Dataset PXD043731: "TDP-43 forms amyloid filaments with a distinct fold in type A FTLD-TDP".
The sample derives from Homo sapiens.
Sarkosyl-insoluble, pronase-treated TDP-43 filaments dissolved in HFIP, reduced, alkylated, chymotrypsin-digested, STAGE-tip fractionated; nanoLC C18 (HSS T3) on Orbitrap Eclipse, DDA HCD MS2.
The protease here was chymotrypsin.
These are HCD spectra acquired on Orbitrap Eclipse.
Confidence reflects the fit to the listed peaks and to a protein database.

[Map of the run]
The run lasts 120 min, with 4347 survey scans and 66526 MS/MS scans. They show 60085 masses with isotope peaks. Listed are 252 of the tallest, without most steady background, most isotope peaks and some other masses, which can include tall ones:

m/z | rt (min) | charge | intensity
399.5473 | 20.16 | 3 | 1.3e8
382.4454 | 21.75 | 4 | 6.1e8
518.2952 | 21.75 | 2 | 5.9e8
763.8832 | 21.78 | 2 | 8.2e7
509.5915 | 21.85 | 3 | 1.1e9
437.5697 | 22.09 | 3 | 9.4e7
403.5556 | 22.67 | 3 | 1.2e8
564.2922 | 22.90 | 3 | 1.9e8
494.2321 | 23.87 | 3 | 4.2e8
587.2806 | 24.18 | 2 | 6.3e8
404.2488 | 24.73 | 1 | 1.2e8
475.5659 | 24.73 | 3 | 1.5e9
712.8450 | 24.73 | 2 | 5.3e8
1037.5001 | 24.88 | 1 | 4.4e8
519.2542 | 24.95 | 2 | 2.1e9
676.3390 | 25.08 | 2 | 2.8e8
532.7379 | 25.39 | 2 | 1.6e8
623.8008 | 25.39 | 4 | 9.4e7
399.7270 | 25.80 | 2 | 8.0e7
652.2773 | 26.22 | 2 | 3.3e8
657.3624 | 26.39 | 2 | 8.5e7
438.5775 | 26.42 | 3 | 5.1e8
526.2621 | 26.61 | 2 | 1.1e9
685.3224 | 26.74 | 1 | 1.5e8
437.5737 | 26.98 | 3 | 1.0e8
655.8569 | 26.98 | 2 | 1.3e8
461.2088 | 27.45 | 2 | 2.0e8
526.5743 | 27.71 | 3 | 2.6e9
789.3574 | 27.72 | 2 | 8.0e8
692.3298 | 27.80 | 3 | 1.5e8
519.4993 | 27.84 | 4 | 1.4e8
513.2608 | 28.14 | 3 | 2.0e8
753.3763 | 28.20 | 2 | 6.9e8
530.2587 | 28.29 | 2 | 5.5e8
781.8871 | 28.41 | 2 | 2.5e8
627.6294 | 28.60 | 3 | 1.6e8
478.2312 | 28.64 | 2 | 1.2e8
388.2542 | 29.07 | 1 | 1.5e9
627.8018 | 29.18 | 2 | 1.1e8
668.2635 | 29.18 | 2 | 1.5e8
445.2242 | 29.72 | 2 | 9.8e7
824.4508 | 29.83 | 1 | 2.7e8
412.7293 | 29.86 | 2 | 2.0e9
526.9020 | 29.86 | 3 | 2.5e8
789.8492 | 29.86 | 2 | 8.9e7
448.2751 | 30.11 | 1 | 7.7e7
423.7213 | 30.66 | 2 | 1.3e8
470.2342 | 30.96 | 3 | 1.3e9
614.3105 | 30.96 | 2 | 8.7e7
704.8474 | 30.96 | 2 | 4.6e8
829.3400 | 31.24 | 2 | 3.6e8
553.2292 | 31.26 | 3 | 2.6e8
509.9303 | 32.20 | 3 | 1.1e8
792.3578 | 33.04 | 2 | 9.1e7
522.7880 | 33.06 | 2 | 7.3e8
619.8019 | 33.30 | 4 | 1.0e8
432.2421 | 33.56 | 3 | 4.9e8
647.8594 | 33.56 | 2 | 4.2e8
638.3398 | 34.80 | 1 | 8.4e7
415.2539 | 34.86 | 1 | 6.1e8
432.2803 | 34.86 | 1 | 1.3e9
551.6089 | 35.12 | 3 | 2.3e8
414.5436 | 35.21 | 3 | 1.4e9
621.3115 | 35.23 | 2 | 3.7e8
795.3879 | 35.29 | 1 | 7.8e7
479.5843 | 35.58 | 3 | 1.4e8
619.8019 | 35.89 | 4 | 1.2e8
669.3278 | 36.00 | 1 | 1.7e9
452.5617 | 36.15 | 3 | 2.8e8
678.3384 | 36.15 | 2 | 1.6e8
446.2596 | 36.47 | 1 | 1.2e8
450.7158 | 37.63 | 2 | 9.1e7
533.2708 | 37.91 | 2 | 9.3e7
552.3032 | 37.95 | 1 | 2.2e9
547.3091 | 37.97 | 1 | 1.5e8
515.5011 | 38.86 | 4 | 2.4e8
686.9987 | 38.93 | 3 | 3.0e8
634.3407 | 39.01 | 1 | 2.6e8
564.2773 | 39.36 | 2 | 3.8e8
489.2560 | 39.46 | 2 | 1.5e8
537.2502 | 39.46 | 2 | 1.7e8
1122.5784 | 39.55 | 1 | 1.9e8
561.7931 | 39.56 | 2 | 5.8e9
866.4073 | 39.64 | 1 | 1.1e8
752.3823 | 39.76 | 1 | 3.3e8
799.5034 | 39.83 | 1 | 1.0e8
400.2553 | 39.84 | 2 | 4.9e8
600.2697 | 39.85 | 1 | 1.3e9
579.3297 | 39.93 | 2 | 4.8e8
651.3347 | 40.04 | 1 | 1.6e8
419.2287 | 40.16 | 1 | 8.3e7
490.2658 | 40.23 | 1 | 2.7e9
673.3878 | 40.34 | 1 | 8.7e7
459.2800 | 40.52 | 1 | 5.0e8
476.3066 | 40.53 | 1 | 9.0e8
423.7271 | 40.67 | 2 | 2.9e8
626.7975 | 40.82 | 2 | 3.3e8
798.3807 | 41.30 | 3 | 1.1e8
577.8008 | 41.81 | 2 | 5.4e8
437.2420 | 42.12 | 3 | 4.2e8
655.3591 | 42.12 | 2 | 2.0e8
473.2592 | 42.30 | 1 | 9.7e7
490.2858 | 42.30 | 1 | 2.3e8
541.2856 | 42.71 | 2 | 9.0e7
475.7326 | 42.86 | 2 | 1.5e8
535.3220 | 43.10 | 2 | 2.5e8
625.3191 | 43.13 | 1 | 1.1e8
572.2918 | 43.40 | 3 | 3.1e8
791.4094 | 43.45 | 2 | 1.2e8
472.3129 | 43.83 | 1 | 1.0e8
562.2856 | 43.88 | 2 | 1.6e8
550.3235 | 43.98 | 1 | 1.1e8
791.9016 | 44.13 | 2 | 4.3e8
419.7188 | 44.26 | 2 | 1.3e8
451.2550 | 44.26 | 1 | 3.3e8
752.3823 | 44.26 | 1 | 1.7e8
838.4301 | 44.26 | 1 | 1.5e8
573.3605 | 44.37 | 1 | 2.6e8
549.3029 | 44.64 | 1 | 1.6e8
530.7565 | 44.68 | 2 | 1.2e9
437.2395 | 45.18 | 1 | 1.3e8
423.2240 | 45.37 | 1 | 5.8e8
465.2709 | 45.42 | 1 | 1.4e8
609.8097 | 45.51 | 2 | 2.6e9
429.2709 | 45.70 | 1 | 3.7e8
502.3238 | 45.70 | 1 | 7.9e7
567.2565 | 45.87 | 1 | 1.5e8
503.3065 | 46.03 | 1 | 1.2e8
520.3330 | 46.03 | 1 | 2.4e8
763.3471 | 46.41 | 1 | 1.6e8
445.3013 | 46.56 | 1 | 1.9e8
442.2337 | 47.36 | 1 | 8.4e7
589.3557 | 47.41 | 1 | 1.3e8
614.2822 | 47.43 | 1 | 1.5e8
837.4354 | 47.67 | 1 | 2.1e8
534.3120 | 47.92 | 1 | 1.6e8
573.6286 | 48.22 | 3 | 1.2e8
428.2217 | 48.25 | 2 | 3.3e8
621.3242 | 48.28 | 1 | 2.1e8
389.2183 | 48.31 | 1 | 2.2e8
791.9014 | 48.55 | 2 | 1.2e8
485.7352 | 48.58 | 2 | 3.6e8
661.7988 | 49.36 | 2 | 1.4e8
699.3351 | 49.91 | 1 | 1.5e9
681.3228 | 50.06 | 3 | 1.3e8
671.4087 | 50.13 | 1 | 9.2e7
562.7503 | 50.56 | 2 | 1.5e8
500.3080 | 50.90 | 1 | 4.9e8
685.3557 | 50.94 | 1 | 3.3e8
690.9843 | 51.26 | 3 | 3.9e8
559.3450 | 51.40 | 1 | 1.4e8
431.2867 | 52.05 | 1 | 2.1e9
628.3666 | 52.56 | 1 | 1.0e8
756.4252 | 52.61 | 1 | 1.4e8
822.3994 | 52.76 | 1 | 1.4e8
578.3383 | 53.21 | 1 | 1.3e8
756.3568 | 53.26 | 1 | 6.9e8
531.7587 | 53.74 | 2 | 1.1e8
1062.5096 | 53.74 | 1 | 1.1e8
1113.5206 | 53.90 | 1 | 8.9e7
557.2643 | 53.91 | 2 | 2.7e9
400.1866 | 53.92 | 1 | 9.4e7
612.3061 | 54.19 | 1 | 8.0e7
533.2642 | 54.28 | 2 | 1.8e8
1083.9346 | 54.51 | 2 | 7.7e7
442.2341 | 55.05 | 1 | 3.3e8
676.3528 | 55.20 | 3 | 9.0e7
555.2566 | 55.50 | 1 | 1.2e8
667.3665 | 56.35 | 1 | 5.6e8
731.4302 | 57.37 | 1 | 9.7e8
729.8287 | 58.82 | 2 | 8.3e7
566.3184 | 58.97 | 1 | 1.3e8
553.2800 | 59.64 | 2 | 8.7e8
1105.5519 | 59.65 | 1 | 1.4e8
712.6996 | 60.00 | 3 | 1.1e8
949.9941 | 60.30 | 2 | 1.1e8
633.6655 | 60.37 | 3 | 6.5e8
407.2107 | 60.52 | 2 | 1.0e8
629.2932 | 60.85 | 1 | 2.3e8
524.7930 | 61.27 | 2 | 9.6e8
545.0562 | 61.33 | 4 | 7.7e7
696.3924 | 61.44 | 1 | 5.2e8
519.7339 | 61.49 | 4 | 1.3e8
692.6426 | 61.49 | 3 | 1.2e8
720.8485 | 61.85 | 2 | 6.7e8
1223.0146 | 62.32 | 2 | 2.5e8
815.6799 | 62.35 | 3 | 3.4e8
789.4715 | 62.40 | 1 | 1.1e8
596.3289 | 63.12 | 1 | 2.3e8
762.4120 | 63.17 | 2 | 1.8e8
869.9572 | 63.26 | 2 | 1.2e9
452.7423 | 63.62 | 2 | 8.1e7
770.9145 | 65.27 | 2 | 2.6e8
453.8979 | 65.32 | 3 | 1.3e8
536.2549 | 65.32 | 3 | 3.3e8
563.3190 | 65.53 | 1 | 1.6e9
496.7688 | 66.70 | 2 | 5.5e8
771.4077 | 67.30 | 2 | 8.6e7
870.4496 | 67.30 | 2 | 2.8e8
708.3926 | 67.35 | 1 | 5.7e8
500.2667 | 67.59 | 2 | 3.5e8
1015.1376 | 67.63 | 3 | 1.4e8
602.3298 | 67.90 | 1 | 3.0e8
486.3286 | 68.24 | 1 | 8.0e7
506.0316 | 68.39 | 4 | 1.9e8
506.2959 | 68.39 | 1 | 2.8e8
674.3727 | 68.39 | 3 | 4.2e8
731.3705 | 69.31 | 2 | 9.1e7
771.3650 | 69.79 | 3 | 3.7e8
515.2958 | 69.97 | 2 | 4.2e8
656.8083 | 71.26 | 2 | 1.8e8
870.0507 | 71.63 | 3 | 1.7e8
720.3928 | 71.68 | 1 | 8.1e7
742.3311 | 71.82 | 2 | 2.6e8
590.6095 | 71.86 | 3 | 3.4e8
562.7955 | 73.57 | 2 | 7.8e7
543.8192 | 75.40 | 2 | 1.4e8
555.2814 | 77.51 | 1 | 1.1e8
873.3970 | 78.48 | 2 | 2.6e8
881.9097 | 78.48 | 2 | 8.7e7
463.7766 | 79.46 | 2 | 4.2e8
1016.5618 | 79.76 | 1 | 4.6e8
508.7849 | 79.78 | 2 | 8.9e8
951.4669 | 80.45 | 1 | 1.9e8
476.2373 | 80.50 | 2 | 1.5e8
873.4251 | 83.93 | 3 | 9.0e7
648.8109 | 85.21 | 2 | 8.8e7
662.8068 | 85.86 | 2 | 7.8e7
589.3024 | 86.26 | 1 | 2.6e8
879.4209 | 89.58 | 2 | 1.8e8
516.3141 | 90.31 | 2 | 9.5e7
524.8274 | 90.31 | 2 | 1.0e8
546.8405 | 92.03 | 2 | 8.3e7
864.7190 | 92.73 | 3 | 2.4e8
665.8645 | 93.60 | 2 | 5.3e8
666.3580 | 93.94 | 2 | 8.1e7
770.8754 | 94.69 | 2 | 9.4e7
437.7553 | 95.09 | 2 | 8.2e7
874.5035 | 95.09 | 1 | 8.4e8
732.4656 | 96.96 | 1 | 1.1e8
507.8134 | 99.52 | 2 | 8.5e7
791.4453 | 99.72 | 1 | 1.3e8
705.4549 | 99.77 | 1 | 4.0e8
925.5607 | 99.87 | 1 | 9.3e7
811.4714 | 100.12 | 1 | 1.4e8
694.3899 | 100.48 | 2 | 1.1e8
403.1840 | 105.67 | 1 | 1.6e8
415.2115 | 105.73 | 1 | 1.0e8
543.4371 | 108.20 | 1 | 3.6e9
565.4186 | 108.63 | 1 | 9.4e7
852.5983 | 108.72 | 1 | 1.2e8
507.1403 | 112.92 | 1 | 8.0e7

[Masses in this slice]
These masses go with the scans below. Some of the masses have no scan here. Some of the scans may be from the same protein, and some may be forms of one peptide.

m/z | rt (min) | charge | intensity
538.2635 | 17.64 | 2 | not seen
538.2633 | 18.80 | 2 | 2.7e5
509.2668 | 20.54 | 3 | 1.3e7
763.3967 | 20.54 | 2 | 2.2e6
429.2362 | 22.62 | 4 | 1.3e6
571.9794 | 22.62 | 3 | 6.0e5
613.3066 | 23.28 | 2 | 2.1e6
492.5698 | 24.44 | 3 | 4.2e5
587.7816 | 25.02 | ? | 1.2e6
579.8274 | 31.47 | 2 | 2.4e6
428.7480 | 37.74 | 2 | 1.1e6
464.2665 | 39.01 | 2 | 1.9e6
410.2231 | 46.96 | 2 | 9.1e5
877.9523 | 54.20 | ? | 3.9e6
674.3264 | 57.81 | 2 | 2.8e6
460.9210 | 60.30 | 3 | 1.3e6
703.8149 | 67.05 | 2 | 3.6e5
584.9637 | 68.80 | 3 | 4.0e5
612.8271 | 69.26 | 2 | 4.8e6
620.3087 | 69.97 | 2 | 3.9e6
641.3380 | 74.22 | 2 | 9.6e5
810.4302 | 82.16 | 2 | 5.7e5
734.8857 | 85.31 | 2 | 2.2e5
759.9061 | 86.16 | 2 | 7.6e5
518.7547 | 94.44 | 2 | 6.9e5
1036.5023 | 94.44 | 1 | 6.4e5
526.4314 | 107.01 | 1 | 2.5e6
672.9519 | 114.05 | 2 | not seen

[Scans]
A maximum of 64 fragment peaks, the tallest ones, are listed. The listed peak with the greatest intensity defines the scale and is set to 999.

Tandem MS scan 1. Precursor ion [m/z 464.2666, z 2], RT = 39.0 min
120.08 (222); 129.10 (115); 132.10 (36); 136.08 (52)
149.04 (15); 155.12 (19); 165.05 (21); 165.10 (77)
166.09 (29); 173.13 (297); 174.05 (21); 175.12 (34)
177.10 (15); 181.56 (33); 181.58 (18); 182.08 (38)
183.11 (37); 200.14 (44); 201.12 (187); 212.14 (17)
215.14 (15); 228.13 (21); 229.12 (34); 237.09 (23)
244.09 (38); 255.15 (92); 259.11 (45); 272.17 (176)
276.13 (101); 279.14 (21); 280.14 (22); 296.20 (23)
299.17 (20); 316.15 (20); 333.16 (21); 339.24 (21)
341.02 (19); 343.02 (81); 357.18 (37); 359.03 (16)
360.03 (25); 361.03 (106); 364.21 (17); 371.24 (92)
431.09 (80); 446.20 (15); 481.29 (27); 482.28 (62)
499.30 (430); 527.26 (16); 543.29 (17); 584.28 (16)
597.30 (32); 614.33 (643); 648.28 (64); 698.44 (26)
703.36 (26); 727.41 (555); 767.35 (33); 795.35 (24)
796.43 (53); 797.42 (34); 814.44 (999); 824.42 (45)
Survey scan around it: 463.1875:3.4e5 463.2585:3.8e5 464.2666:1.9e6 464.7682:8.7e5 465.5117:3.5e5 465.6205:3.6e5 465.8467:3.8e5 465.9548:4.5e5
Assigned peaks:
- y1, 175.12
- y2, 272.17
- y3, 371.24
- y4, 499.30
- y5, 614.33
- y6, 727.41
- y6++, 364.21
- y7, 814.44
- b2, 201.12
- y2-NH3, 255.15
- y4-H2O, 481.29
- y4-NH3, 482.28
- y5-NH3, 597.30
- y7-H2O, 796.43
- y7-NH3, 797.42
- b2-H2O, 183.11
- b3-H2O, 296.20
- a2, 173.13
- int(QV-CO), 200.14
- int(QV), 228.13
- int(ID), 229.12
- int(DQ), 244.09
- int(SID), 316.15
- int(IDQ), 357.18
Call: ISIDQVPR (prob. 99%)
From: Secernin-1 (SCRN1, Q12765)

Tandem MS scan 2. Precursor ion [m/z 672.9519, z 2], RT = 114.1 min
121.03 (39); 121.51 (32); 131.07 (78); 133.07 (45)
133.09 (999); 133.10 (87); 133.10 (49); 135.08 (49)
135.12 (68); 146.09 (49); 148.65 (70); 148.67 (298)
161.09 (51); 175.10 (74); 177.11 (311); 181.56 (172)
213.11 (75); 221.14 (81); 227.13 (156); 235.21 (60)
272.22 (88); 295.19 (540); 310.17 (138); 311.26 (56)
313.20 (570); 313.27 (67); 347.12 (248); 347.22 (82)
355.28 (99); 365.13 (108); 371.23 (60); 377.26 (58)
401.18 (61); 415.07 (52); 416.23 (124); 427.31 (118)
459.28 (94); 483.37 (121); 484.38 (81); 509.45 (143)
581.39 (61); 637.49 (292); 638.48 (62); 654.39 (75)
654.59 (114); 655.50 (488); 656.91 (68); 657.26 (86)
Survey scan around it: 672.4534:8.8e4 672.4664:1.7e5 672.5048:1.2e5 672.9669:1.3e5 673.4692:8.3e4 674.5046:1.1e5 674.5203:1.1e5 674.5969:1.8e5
Assigned peaks: none
Call: unknown

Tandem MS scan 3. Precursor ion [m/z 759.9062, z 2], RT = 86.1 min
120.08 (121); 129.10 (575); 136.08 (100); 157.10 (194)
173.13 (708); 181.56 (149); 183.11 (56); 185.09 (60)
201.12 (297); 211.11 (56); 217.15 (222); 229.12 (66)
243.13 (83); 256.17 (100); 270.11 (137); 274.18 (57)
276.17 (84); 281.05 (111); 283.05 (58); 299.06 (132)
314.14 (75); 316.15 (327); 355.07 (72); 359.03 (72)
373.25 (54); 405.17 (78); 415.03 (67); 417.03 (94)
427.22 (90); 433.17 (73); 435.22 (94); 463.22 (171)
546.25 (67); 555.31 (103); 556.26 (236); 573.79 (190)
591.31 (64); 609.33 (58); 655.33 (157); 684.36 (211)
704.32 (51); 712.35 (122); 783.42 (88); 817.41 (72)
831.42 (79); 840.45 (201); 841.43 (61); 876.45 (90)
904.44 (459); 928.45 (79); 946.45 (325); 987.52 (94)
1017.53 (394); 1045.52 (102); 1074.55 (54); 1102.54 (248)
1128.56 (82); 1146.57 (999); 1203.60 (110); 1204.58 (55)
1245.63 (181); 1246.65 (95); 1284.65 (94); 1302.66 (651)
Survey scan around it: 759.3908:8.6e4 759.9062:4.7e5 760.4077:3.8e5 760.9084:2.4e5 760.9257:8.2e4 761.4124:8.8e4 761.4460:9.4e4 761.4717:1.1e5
Assigned peaks:
- y2, 217.15
- y3, 274.18
- y4, 373.25
- b2, 201.12
- b3, 316.15
- b4, 463.22
- b5, 591.31
- b8, 904.44
- b9, 1017.53
- b10, 1146.57
- b10++, 573.79
- b11, 1245.63
- b12, 1302.66
- y3-H2O, 256.17
- b2-H2O, 183.11
- b10-H2O, 1128.56
- b12-H2O, 1284.65
- a2, 173.13
- a4, 435.22
- a8, 876.45
- int(VG-CO), 129.10
- int(VG), 157.10
- int(PS), 185.09
- int(ID), 229.12
- int(EI), 243.13
- int(FK), 276.17
- int(PSE), 314.14
- int(PSEIE), 556.26
- int(PSEIEV), 655.33
- immonium F, 120.08
Call: SIDFKPSEIEVGVV (prob. 99%)
From: Proteasome subunit alpha type-6 (PSMA6, P60900)

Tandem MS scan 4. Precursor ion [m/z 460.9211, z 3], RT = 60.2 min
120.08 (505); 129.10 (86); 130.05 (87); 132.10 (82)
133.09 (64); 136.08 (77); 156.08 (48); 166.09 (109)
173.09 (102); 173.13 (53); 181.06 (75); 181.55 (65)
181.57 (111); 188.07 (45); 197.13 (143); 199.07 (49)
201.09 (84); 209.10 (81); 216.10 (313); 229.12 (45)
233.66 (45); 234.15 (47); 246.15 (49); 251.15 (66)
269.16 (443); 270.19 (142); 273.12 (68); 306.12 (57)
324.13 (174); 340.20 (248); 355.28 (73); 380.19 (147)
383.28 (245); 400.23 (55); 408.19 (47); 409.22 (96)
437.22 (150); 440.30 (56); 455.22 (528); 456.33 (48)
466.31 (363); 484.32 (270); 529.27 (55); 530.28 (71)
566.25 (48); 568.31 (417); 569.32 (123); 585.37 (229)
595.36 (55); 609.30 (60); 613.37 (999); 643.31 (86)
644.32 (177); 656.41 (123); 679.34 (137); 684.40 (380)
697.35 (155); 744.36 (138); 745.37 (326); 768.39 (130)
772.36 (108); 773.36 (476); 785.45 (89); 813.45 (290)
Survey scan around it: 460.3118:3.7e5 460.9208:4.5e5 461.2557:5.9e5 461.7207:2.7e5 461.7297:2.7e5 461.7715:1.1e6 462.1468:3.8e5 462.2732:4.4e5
Assigned peaks:
- y1, 132.10
- y2, 269.16
- y3, 340.20
- y4, 455.22
- y5, 568.31
- y6, 697.35
- y7, 768.39
- b2, 270.19
- b3, 383.28
- b4, 484.32
- b5, 613.37
- b6, 684.40
- b7, 813.45
- y2-H2O, 251.15
- y4-H2O, 437.22
- y6-H2O, 679.34
- b4-H2O, 466.31
- b4-H2O++, 233.66
- b4-NH3++, 234.15
- b5-H2O, 595.36
- a3, 355.28
- a4, 456.33
- a5, 585.37
- a6, 656.41
- a7, 785.45
- int(EA-CO), 173.09
- int(EA), 201.09
- int(AH), 209.10
- int(ID), 229.12
- int(DAH), 324.13
Call: RILTEAEIDAHL (prob. 99%)
From: Proteasome subunit alpha type-6 (PSMA6, P60900)

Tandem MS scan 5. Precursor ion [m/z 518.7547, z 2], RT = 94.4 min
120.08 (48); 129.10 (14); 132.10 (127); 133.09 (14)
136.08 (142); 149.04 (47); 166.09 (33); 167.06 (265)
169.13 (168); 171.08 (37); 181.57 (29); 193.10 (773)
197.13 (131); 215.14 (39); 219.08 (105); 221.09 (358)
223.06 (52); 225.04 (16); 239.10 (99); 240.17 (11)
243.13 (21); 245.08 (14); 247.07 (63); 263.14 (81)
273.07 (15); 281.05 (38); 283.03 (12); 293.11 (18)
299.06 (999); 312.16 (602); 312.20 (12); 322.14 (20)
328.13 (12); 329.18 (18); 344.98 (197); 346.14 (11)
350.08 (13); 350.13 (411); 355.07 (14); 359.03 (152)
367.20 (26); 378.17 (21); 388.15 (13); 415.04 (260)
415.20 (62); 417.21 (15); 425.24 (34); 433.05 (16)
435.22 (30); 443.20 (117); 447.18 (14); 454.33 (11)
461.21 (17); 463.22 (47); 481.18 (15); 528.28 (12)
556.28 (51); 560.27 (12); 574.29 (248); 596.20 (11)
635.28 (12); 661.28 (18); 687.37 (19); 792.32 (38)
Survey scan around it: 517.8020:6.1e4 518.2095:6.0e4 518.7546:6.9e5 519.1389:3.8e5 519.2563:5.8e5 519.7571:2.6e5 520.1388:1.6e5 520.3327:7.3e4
Assigned peaks:
- y1, 132.10
- y2, 263.14
- y3, 378.17
- y5, 574.29
- y6, 687.37
- b2, 221.09
- b3, 350.13
- b4, 463.22
- b5, 560.27
- y5-H2O, 556.28
- a2, 193.10
- a3, 322.14
- a4, 435.22
- int(PVD), 312.16
- int(VDM), 346.14
- int(IPVD), 425.24
- int(PVDM), 443.20
- immonium Y, 136.08
Call: GYEIPVDML (prob. 99%)
From: Proteasome subunit alpha type-6 (PSMA6, P60900)

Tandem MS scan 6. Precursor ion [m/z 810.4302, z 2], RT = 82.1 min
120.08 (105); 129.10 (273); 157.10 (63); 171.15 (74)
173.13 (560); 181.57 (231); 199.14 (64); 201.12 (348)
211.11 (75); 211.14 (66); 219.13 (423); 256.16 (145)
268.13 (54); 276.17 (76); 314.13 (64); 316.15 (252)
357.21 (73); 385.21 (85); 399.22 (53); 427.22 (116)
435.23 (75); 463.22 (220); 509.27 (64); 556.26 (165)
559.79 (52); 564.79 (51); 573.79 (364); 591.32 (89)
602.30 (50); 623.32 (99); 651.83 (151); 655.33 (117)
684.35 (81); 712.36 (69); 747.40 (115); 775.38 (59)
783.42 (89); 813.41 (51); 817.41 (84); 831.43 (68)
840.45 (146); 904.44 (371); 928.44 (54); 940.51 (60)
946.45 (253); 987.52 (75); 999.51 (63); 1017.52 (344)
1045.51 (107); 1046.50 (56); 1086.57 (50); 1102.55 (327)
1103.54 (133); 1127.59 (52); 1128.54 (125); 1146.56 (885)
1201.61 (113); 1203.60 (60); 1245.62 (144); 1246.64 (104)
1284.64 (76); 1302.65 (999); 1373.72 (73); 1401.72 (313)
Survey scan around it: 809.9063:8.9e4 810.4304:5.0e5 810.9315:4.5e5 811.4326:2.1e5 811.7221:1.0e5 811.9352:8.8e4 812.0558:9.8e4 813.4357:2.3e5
Relative to scan 3, this peptide measures about 101.05 Da heavier. Recurring here: scan 3's b4, b5, b8, b9, b10, b10++, b11 and b12.
Assigned peaks:
- y2, 219.13
- b2, 201.12
- b3, 316.15
- b4, 463.22
- b5, 591.32
- b8, 904.44
- b9, 1017.52
- b9++, 509.27
- b10, 1146.56
- b10++, 573.79
- b11, 1245.62
- b11++, 623.32
- b12, 1302.65
- b12++, 651.83
- b13, 1401.72
- y4-H2O, 357.21
- b9-H2O, 999.51
- b10-H2O++, 564.79
- b12-H2O, 1284.64
- a2, 173.13
- a13, 1373.72
- int(VG-CO), 129.10
- int(VG), 157.10
- int(VV-CO), 171.15
- int(VV), 199.14
- int(VGV), 256.16
- int(FK), 276.17
- int(PSE), 314.13
- int(EVGV), 385.21
- int(IEVG), 399.22
- int(PSEI), 427.22
- int(PSEIE), 556.26
- int(PSEIEV), 655.33
- immonium F, 120.08
Call: SIDFKPSEIEVGVVT (prob. 99%)
From: Proteasome subunit alpha type-6 (PSMA6, P60900)

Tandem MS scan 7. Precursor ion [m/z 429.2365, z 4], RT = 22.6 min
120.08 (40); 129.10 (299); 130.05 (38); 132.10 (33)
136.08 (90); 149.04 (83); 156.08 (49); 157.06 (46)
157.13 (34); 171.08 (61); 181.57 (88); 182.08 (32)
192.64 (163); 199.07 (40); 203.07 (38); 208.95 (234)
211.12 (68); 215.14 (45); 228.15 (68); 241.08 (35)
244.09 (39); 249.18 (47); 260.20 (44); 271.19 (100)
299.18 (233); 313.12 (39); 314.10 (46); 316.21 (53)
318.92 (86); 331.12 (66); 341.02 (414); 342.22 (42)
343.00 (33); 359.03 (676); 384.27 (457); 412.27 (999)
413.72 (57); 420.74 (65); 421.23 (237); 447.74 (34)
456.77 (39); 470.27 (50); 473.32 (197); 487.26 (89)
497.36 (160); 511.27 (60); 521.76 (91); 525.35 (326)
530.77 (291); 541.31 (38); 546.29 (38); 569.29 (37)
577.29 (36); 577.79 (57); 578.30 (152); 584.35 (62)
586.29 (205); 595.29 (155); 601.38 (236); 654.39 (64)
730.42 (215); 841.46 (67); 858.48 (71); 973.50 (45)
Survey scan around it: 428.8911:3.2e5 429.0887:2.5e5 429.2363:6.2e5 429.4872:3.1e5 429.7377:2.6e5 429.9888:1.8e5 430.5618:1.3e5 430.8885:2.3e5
Assigned peaks:
- y1, 132.10
- y2, 260.20
- y4, 473.32
- y5, 601.38
- y6, 730.42
- y7, 858.48
- y8, 973.50
- y8++, 487.26
- y9++, 530.77
- y10++, 595.29
- b2, 228.15
- b3, 299.18
- b4, 412.27
- b5, 525.35
- b6, 654.39
- y5-NH3, 584.35
- y7-NH3, 841.46
- y7-H2O++, 420.74
- y7-NH3++, 421.23
- y10-H2O++, 586.29
- b2-NH3, 211.12
- a3, 271.19
- a4, 384.27
- a5, 497.36
- int(SD), 203.07
- int(DQ), 244.09
- int(SDQ-H2O), 313.12
- int(SDQ), 331.12
- int(GRK), 342.22
Call: ARAIIESDQEQGRKL (prob. 99%)
From: Secernin-1 (SCRN1, Q12765)

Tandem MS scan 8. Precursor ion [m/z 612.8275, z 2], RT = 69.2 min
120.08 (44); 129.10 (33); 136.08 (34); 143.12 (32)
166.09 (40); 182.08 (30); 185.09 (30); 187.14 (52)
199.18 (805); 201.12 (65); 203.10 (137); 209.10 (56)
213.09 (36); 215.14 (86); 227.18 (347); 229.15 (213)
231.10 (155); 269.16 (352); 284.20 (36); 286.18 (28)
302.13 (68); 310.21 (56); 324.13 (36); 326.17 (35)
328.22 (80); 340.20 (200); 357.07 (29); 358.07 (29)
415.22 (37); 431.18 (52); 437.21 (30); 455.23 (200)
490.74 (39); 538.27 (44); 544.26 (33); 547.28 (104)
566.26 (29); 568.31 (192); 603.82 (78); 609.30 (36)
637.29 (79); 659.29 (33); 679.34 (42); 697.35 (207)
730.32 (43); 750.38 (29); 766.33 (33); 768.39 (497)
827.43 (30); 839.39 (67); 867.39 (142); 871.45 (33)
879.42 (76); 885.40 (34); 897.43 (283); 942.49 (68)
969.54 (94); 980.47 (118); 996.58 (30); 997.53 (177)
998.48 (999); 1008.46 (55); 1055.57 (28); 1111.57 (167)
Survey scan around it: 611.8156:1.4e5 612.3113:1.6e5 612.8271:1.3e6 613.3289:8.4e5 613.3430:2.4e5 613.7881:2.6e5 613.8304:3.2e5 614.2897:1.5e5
Compared with scan 4, this peptide measures about 156.10 Da lighter. The peaks in common include that scan's y2, y3, y4, y5, y6 and y7. Shifted by that mass: that scan's b3 to 227.18 (b2 here), b4 to 328.22 (b3 here).
Assigned peaks:
- y2, 269.16
- y3, 340.20
- y4, 455.23
- y5, 568.31
- y6, 697.35
- y7, 768.39
- y8, 897.43
- y9, 998.48
- y10, 1111.57
- b2, 227.18
- b3, 328.22
- b10++, 547.28
- y4-H2O, 437.21
- y6-H2O, 679.34
- y7-H2O, 750.38
- y8-H2O, 879.42
- y9-H2O, 980.47
- y9-H2O++, 490.74
- b3-H2O, 310.21
- b10-H2O++, 538.27
- a2, 199.18
- p-H2O++, 603.82
- int(LT-CO), 187.14
- int(TE-CO), 203.10
- int(AH), 209.10
- int(TE-H2O), 213.09
- int(LT), 215.14
- int(TE), 231.10
- int(TEA), 302.13
- int(DAH), 324.13
- int(LTEA), 415.22
- int(TEAE), 431.18
Call: ILTEAEIDAHL (prob. 99%)
From: Proteasome subunit alpha type-6 (PSMA6, P60900)

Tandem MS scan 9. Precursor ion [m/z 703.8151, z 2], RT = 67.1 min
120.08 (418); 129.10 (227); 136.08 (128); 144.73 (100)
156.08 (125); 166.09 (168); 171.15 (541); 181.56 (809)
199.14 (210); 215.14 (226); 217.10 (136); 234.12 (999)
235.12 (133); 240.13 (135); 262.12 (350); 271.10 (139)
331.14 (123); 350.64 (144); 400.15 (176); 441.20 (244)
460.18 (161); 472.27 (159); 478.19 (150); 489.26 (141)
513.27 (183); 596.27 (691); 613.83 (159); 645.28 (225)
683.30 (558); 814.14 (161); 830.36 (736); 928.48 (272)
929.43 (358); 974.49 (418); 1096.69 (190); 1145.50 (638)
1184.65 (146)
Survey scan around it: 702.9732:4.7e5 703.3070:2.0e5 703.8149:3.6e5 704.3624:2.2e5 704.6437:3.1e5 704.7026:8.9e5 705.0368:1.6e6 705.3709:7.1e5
Assigned peaks:
- y1, 156.08
- y2, 271.10
- y3, 400.15
- y5, 596.27
- y6, 683.30
- y7, 830.36
- y8, 929.43
- y10, 1145.50
- b2, 262.12
- b4, 478.19
- b3-H2O, 331.14
- b4-H2O, 460.18
- a2, 234.12
- int(PVED), 441.20
- immonium F, 120.08
Call: NFSEVFSPVEDH (prob. 99%)
From: Secernin-1 (SCRN1, Q12765)

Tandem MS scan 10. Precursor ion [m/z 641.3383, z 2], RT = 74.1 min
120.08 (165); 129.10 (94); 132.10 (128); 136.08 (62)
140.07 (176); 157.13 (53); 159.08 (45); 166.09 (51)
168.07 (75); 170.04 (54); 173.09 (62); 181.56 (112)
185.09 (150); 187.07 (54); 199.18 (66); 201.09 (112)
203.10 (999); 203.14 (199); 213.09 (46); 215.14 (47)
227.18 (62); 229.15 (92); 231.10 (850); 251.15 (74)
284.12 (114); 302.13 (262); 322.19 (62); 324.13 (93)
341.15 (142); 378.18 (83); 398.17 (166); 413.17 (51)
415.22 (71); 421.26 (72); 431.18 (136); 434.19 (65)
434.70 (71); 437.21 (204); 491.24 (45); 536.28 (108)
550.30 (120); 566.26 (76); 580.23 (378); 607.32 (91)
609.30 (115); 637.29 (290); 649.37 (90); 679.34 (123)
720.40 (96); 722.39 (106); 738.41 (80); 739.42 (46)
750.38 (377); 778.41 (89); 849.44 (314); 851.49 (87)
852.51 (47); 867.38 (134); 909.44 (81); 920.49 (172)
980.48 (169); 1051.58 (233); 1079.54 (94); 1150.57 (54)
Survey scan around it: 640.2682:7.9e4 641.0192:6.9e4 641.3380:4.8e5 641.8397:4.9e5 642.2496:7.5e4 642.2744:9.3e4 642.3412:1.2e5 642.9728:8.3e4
Assigned peaks:
- y1, 132.10
- y2, 203.14
- y10, 1051.58
- b2, 231.10
- b3, 302.13
- b4, 431.18
- b8, 867.38
- b8++, 434.19
- b10, 1079.54
- b11, 1150.57
- y7-H2O, 720.40
- b2-H2O, 213.09
- b3-H2O, 284.12
- b4-H2O, 413.17
- a2, 203.10
- int(DA-CO), 159.08
- int(EA-CO), 173.09
- int(DA), 187.07
- int(EA), 201.09
- int(HL), 251.15
- int(AHL), 322.19
- int(DAH), 324.13
- int(AHLV), 421.26
- int(IDAH), 437.21
- b8++ iso1, 434.70
Call: TEAEIDAHLVAL (prob. 99%)
From: Proteasome subunit alpha type-6 (PSMA6, P60900)

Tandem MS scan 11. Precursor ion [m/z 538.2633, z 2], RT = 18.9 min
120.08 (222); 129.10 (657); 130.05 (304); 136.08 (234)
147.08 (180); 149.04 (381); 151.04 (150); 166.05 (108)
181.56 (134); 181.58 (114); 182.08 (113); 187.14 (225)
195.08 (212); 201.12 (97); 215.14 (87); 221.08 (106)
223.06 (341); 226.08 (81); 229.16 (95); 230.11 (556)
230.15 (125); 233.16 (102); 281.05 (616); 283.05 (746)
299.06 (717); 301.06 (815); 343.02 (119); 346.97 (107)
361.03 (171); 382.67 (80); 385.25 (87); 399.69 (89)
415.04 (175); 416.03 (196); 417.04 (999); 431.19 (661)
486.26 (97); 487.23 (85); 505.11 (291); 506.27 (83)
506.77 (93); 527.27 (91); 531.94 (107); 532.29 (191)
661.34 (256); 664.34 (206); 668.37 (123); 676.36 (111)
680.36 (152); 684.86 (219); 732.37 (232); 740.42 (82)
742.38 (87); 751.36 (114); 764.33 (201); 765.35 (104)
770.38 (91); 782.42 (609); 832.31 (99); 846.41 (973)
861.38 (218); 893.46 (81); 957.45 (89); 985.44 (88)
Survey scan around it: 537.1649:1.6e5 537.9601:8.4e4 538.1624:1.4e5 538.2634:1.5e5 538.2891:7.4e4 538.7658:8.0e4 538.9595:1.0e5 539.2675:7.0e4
Assigned peaks:
- y2, 229.16
- y3, 385.25
- y4, 532.29
- y5, 661.34
- y6, 732.37
- y7, 846.41
- b2, 230.11
- y6-CH4SO, 668.37
- y7-CH4SO, 782.42
- y8-NH3, 957.45
- p-CH4SO++, 506.27
- p-CH4SO++ iso1, 506.77
Call: TQNAEM(ox)RPL (prob. 99%)
From: Proteasome subunit alpha type-6 (PSMA6, P60900)

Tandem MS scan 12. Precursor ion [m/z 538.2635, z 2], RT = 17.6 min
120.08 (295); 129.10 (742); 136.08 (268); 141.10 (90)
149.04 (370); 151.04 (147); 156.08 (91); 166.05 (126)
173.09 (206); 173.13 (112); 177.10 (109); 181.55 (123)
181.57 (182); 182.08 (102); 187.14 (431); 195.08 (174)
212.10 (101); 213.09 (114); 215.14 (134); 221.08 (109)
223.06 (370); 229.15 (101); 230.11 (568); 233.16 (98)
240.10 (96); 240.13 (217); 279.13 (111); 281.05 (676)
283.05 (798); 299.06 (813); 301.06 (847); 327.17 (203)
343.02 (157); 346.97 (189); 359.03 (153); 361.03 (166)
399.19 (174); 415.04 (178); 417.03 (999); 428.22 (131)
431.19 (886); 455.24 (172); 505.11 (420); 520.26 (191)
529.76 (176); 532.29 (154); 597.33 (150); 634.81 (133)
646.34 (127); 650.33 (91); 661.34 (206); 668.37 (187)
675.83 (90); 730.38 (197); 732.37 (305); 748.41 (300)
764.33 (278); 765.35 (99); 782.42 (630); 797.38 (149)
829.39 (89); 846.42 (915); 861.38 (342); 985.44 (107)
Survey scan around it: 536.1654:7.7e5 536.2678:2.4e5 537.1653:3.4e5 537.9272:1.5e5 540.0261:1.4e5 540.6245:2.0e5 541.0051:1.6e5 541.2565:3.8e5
The same precursor as scan 11. The peaks in common include that scan's b2, y2, y4, y5, y6 and y7.
Assigned peaks:
- y2, 229.15
- y4, 532.29
- y5, 661.34
- y6, 732.37
- y7, 846.42
- b2, 230.11
- y6-CH4SO, 668.37
- y7-CH4SO, 782.42
- y7-NH3, 829.39
- b2-H2O, 212.10
- b2-NH3, 213.09
Call: TQNAEM(ox)RPL (prob. 90%)
From: Proteasome subunit alpha type-6 (PSMA6, P60900)

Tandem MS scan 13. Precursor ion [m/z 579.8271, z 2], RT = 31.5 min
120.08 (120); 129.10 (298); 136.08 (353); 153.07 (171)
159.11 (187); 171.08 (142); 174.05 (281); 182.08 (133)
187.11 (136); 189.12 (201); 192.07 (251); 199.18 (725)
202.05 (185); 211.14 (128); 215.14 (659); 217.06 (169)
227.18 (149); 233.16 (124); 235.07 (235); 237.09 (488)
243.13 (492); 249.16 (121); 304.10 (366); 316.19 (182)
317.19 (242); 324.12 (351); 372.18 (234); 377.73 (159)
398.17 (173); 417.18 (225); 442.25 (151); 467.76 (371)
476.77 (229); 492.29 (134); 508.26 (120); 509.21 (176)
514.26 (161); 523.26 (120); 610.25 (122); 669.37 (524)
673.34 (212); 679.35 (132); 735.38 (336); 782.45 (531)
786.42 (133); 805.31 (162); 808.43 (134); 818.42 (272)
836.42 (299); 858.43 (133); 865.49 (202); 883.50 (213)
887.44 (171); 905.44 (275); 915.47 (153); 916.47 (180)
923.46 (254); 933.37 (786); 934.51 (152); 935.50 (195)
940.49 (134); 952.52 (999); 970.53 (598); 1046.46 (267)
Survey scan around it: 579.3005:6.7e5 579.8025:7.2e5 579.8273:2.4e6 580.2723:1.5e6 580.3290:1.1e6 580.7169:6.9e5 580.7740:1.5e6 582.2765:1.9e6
Assigned peaks:
- y2, 189.12
- b7, 669.37
- b8, 782.45
- b9, 883.50
- b9++, 442.25
- b10, 970.53
- b9-H2O, 865.49
- b10-H2O, 952.52
- b10-H2O++, 476.77
Call: KAINQGGLTSVA (prob. 90%)
From: Proteasome subunit alpha type-6 (PSMA6, P60900)

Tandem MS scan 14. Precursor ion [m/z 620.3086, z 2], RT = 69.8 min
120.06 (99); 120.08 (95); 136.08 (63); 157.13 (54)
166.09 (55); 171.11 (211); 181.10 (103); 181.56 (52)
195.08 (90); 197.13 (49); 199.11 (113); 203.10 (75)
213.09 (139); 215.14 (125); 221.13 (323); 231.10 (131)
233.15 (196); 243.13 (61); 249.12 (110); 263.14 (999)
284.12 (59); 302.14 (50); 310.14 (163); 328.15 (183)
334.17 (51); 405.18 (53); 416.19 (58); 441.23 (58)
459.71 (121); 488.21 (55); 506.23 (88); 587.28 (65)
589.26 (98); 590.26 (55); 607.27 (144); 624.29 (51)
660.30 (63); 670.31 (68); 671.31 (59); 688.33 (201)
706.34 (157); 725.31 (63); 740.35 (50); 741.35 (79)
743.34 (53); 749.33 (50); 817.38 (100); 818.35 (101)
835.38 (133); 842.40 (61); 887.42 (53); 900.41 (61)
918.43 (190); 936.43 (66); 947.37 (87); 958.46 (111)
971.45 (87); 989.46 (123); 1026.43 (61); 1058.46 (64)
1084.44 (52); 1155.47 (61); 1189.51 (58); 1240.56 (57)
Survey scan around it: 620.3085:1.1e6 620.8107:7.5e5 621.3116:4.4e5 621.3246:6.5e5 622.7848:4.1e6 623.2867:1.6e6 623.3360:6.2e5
Assigned peaks:
- y1, 120.06
- y2, 233.15
- b2, 249.12
- b4, 506.23
- b5, 607.27
- b6, 706.34
- b7, 835.38
- b8, 936.43
- y2-H2O, 215.14
- b4-H2O, 488.21
- b5-H2O, 589.26
- b5-NH3, 590.26
- b6-H2O, 688.33
- b7-H2O, 817.38
- b7-NH3, 818.35
- b8-H2O, 918.43
- b9-H2O, 989.46
- a2, 221.13
- int(ETA-H2O), 284.12
- int(ETA), 302.14
- int(FEQ), 405.18
- immonium F, 120.08
Call: TFEQTVETAIT (prob. 99%)
From: Proteasome subunit alpha type-6 (PSMA6, P60900)

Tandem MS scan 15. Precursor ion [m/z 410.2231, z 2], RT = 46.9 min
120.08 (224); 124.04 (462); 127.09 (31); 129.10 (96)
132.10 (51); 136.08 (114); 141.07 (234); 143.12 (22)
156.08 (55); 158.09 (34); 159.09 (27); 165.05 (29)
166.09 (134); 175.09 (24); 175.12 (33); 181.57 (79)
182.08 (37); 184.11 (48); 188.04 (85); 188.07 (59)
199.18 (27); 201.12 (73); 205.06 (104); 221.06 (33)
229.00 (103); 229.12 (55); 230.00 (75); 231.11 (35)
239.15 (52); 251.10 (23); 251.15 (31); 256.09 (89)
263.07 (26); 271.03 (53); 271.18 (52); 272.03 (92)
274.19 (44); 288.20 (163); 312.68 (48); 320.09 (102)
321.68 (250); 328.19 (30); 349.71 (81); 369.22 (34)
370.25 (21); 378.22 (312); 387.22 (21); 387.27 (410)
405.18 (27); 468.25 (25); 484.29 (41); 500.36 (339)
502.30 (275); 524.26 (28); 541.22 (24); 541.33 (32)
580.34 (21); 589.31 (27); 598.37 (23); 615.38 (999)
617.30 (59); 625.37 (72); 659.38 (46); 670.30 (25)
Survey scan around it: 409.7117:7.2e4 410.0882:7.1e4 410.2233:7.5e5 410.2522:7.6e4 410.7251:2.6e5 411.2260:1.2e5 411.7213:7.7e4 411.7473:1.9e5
Assigned peaks:
- y1, 132.10
- y2, 288.20
- y3, 387.27
- y4, 500.36
- y5, 615.38
- b2, 205.06
- b3, 320.09
- y2-NH3, 271.18
- y3-NH3, 370.25
- b2-CH4SO, 141.07
- b3-CH4SO, 256.09
- b5-CH4SO, 468.25
- p-CH4SO++, 378.22
- int(DLV), 328.19
- int(DLVR), 484.29
Call: GM(ox)DLVRL (prob. 99%)
From: Secernin-1 (SCRN1, Q12765) (or a close relative)

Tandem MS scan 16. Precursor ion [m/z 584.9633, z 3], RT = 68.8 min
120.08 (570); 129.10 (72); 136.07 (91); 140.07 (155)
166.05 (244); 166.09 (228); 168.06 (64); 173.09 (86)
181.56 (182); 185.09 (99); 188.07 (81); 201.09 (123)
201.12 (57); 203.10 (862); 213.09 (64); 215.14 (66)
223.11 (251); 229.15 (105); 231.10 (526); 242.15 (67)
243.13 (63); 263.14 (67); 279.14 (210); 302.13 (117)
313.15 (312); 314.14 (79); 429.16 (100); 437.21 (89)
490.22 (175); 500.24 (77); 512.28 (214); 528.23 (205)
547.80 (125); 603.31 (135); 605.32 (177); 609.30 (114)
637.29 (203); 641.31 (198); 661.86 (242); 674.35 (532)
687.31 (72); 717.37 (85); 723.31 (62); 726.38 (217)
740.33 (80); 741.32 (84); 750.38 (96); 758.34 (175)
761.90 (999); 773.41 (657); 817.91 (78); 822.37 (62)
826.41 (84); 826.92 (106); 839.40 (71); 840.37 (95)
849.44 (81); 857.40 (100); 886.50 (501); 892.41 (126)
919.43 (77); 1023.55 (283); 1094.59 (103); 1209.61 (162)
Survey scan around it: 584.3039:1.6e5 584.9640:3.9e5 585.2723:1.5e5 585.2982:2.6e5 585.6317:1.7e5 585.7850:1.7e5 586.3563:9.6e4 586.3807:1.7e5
Relative to scan 10, the neutral mass is about 471.21 Da heavier. Shared peaks include that scan's b2 and b3. Shifted by that mass: that scan's y1 to 603.31 (y5 here), y2 to 674.35 (y6 here).
Assigned peaks:
- y4, 490.22
- y5, 603.31
- y6, 674.35
- y7, 773.41
- y8, 886.50
- y9, 1023.55
- y9++, 512.28
- y10, 1094.59
- y10++, 547.80
- y11, 1209.61
- y11++, 605.32
- y12++, 661.86
- y13++, 726.38
- y14++, 761.90
- y15++, 826.41
- b2, 231.10
- b3, 302.13
- y13-H2O++, 717.37
- b2-H2O, 213.09
- a2, 203.10
- int(EA-CO), 173.09
- int(EA), 201.09
- int(EI-CO), 215.14
- int(EI), 243.13
- int(IDAH), 437.21
Call: TEAEIDAHLVALAERD (prob. 99%)
From: Proteasome subunit alpha type-6 (PSMA6, P60900)

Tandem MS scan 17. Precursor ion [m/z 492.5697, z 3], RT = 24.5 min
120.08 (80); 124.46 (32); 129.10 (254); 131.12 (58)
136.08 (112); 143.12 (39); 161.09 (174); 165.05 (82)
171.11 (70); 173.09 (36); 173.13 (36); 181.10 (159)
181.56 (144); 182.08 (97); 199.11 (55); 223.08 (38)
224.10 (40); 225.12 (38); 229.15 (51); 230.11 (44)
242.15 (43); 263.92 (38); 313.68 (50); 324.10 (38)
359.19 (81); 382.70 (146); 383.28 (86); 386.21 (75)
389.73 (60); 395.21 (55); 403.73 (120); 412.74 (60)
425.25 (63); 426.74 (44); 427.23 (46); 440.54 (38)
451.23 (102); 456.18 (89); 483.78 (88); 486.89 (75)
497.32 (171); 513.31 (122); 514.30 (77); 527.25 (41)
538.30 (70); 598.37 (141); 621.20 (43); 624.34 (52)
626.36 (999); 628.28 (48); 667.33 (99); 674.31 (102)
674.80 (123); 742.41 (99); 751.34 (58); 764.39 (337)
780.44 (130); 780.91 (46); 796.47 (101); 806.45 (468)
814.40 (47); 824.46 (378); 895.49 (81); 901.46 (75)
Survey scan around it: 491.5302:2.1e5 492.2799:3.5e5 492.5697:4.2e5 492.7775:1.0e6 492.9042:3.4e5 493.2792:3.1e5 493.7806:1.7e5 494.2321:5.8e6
Assigned peaks:
- y1, 182.08
- y4, 538.30
- y5, 667.33
- y6, 764.39
- y6++, 382.70
- y7, 901.46
- y7++, 451.23
- y11++, 674.31
- p-NH3+++, 486.89
- immonium Y, 136.08
- y11++ iso1, 674.80
Call: KMDAEHPELRSY (prob. 99%)
From: Secernin-1 (SCRN1, Q12765)

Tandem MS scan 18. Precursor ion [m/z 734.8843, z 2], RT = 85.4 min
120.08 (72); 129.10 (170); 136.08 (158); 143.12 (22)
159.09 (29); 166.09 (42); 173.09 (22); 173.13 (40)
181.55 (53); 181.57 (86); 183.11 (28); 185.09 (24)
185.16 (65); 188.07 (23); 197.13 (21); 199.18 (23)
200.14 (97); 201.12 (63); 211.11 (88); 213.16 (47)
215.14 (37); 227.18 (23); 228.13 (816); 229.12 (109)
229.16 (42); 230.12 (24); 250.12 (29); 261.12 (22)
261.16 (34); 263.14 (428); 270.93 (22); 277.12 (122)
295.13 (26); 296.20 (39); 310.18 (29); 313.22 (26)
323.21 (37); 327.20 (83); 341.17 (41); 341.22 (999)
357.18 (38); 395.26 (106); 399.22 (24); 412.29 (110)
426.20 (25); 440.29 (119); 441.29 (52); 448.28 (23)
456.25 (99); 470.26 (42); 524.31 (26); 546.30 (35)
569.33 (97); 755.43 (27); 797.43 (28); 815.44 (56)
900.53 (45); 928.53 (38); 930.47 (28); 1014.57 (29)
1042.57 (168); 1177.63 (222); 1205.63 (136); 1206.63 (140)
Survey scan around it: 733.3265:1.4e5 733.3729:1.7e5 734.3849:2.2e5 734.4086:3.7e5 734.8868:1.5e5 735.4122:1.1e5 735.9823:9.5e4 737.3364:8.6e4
Assigned peaks:
- y1, 166.09
- y2, 263.14
- y3, 426.20
- b2, 261.16
- b4, 546.30
- b7, 815.44
- b8, 928.53
- b9, 1042.57
- b10, 1205.63
- b7-H2O, 797.43
- b7-H2O++, 399.22
- b8-NH3++, 456.25
- a9, 1014.57
- a10, 1177.63
- immonium F, 120.08
- immonium Y, 136.08
- b10 iso1, 1206.63
Call: LFREPATINYPF selected as M+1 (prob. 99%)
From: NADH dehydrogenase [ubiquinone] iron-sulfur protein 8, mitochondrial (NDUFS8, O00217)

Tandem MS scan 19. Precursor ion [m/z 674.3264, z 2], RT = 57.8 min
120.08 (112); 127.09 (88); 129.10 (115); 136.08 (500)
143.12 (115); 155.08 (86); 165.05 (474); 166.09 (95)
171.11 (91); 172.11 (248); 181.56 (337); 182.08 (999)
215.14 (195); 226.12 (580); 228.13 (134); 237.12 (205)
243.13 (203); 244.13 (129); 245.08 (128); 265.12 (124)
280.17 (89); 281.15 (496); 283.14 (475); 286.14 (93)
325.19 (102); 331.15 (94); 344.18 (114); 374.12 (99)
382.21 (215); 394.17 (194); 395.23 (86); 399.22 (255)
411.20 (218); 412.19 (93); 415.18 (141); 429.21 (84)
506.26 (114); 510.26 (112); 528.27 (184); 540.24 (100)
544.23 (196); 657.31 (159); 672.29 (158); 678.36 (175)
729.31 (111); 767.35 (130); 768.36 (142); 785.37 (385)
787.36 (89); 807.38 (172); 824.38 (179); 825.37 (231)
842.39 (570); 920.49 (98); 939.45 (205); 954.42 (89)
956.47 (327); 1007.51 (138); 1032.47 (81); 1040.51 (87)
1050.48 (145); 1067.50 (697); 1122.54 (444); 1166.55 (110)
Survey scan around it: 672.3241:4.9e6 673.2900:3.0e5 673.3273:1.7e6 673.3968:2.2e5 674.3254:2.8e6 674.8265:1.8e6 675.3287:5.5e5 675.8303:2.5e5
Assigned peaks:
- y1, 182.08
- y2, 281.15
- y4, 506.26
- b2, 171.11
- b4, 399.22
- b5, 528.27
- b6, 657.31
- b7, 785.37
- b8, 842.39
- b9, 939.45
- b10, 1067.50
- b7-H2O, 767.35
- b8-H2O, 824.38
- a2, 143.12
- int(GP-CO), 127.09
- int(GP), 155.08
- int(PQ), 226.12
- int(QV), 228.13
- int(DE), 245.08
- int(QGP), 283.14
- int(GID), 286.14
- int(PQV), 325.19
- int(DEE), 374.12
- int(GPQV), 382.21
- int(QGPQ), 411.20
- int(GIDE), 415.18
- immonium Y, 136.08
Call: IGIDEEQGPQVY (prob. 99%)
From: Proteasome subunit alpha type-6 (PSMA6, P60900)

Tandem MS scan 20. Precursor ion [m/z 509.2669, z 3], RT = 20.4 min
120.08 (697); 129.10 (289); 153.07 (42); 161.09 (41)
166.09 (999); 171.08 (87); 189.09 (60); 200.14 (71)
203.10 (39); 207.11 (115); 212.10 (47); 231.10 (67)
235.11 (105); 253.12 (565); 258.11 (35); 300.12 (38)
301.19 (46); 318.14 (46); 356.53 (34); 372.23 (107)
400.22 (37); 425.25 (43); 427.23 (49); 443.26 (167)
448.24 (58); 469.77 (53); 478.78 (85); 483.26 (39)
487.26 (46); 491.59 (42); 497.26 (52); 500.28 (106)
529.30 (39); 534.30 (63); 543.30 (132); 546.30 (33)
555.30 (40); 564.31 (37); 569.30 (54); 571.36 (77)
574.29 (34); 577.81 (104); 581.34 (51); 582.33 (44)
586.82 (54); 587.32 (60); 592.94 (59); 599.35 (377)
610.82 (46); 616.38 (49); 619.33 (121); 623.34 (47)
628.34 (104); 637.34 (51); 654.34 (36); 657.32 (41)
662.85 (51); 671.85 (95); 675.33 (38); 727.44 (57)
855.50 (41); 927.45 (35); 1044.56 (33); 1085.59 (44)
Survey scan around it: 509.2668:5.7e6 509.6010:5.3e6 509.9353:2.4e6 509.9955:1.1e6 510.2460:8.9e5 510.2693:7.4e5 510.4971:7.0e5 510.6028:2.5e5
Assigned peaks:
- y1, 166.09
- y2, 253.12
- y8, 927.45
- b2, 200.14
- b3, 301.19
- b4, 372.23
- b5, 443.26
- b6, 500.28
- b7, 599.35
- b8, 727.44
- b9, 855.50
- b10++, 478.78
- b11, 1085.59
- b11++, 543.30
- b12++, 586.82
- b13++, 637.34
- y2-H2O, 235.11
- b5-H2O, 425.25
- b6-NH3, 483.26
- b7-H2O, 581.34
- b7-NH3, 582.33
- b10-H2O++, 469.77
- b11-H2O++, 534.30
- b12-H2O++, 577.81
- b13-H2O++, 628.34
- b14-H2O++, 671.85
- a7, 571.36
- int(ST-CO), 161.09
- int(ST-H2O), 171.08
- int(ST), 189.09
- int(TE-CO), 203.10
- int(TE), 231.10
- immonium F, 120.08
- b12++ iso1, 587.32
Call: KATAAGVKQTESTSF (prob. 99%)
From: Proteasome subunit alpha type-6 (PSMA6, P60900)

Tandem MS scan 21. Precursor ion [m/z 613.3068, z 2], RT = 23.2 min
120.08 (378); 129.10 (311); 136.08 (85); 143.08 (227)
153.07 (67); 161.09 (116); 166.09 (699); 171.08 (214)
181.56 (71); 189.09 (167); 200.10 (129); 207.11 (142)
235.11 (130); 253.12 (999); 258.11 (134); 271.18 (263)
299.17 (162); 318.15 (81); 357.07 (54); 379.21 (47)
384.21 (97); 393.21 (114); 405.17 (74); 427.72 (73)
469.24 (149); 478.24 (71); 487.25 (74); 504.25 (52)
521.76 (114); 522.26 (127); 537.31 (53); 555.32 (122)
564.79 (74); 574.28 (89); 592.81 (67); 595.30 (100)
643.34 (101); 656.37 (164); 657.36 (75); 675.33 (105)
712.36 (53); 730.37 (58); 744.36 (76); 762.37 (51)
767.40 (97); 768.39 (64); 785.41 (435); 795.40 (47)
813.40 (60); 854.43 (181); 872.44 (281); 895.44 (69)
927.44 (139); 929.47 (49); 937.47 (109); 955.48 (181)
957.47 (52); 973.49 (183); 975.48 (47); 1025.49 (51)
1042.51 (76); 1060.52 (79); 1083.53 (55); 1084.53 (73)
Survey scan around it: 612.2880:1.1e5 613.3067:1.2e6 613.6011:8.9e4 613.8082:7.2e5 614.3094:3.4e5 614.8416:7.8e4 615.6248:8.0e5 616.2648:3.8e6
Compared with scan 20, this peptide measures about 300.18 Da lighter. Recurring here: scan 20's y1, y2 and y8. Shifted by that mass: scan 20's b5 to 143.08 (b2 here), b6 to 200.10 (b3 here), b7 to 299.17 (b4 here), b9 to 555.32 (b6 here), b11 to 785.41 (b8 here).
Assigned peaks:
- y1, 166.09
- y2, 253.12
- y8, 927.44
- y10, 1083.53
- b2, 143.08
- b3, 200.10
- b4, 299.17
- b6, 555.32
- b7, 656.37
- b8, 785.41
- b8++, 393.21
- b9, 872.44
- b10, 973.49
- b10++, 487.25
- b11, 1060.52
- y2-H2O, 235.11
- b6-H2O, 537.31
- b8-H2O, 767.40
- b8-NH3, 768.39
- b8-H2O++, 384.21
- b9-H2O, 854.43
- b9-H2O++, 427.72
- b10-H2O, 955.48
- b10-H2O++, 478.24
- b11-H2O, 1042.51
- b11-H2O++, 521.76
- a4, 271.18
- int(ST-CO), 161.09
- int(ST-H2O), 171.08
- int(ST), 189.09
- immonium F, 120.08
- b11-H2O++ iso1, 522.26
- y10 iso1, 1084.53
Call: AAGVKQTESTSF (prob. 99%)
From: Proteasome subunit alpha type-6 (PSMA6, P60900)

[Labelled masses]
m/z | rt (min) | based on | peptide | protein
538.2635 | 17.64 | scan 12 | TQNAEM(ox)RPL | PSMA6
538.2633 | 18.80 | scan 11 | TQNAEM(ox)RPL | PSMA6
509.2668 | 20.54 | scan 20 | KATAAGVKQTESTSF | PSMA6
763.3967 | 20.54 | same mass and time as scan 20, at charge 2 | KATAAGVKQTESTSF | PSMA6
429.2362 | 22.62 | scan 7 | ARAIIESDQEQGRKL | SCRN1
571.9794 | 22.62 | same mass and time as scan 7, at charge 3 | ARAIIESDQEQGRKL | SCRN1
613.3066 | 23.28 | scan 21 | AAGVKQTESTSF | PSMA6
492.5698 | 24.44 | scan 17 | KMDAEHPELRSY | SCRN1
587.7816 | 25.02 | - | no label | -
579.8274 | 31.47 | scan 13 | KAINQGGLTSVA | PSMA6
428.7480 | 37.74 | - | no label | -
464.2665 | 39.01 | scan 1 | ISIDQVPR | SCRN1
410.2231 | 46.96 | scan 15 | GM(ox)DLVRL | SCRN1 (or a close relative)
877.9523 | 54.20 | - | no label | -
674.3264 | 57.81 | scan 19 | IGIDEEQGPQVY | PSMA6
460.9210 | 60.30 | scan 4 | RILTEAEIDAHL | PSMA6
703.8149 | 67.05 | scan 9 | NFSEVFSPVEDH | SCRN1
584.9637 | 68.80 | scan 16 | TEAEIDAHLVALAERD | PSMA6
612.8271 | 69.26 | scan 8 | ILTEAEIDAHL | PSMA6
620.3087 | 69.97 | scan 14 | TFEQTVETAIT | PSMA6
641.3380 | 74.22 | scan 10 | TEAEIDAHLVAL | PSMA6
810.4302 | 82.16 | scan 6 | SIDFKPSEIEVGVVT | PSMA6
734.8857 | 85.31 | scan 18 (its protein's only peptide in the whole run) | LFREPATINYPF selected as M+1 | NDUFS8 (rests on one peptide)
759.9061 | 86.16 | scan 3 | SIDFKPSEIEVGVV | PSMA6
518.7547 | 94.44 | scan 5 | GYEIPVDML | PSMA6
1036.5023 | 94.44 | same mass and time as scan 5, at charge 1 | GYEIPVDML | PSMA6
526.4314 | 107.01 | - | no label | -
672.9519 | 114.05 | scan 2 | no label | -

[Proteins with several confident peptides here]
- Scans 1, 7, 9, 15 and 17: 5 peptides of Secernin-1 (SCRN1, Q12765). These scans cover residues 57-64, 109-115, 196-207, 221-232 and 354-368 of its 414 residues. 1 of the peptides could also come from a close relative.
- Scans 3, 4, 5, 6, 8, 10, 11, 12, 13, 14, 16, 19, 20 and 21: 13 peptides of Proteasome subunit alpha type-6 (PSMA6, P60900). These scans cover residues 30-41, 106-114, 126-134, 141-152, 164-178, 190-200, 207-221 and 228-246 of its 246 residues.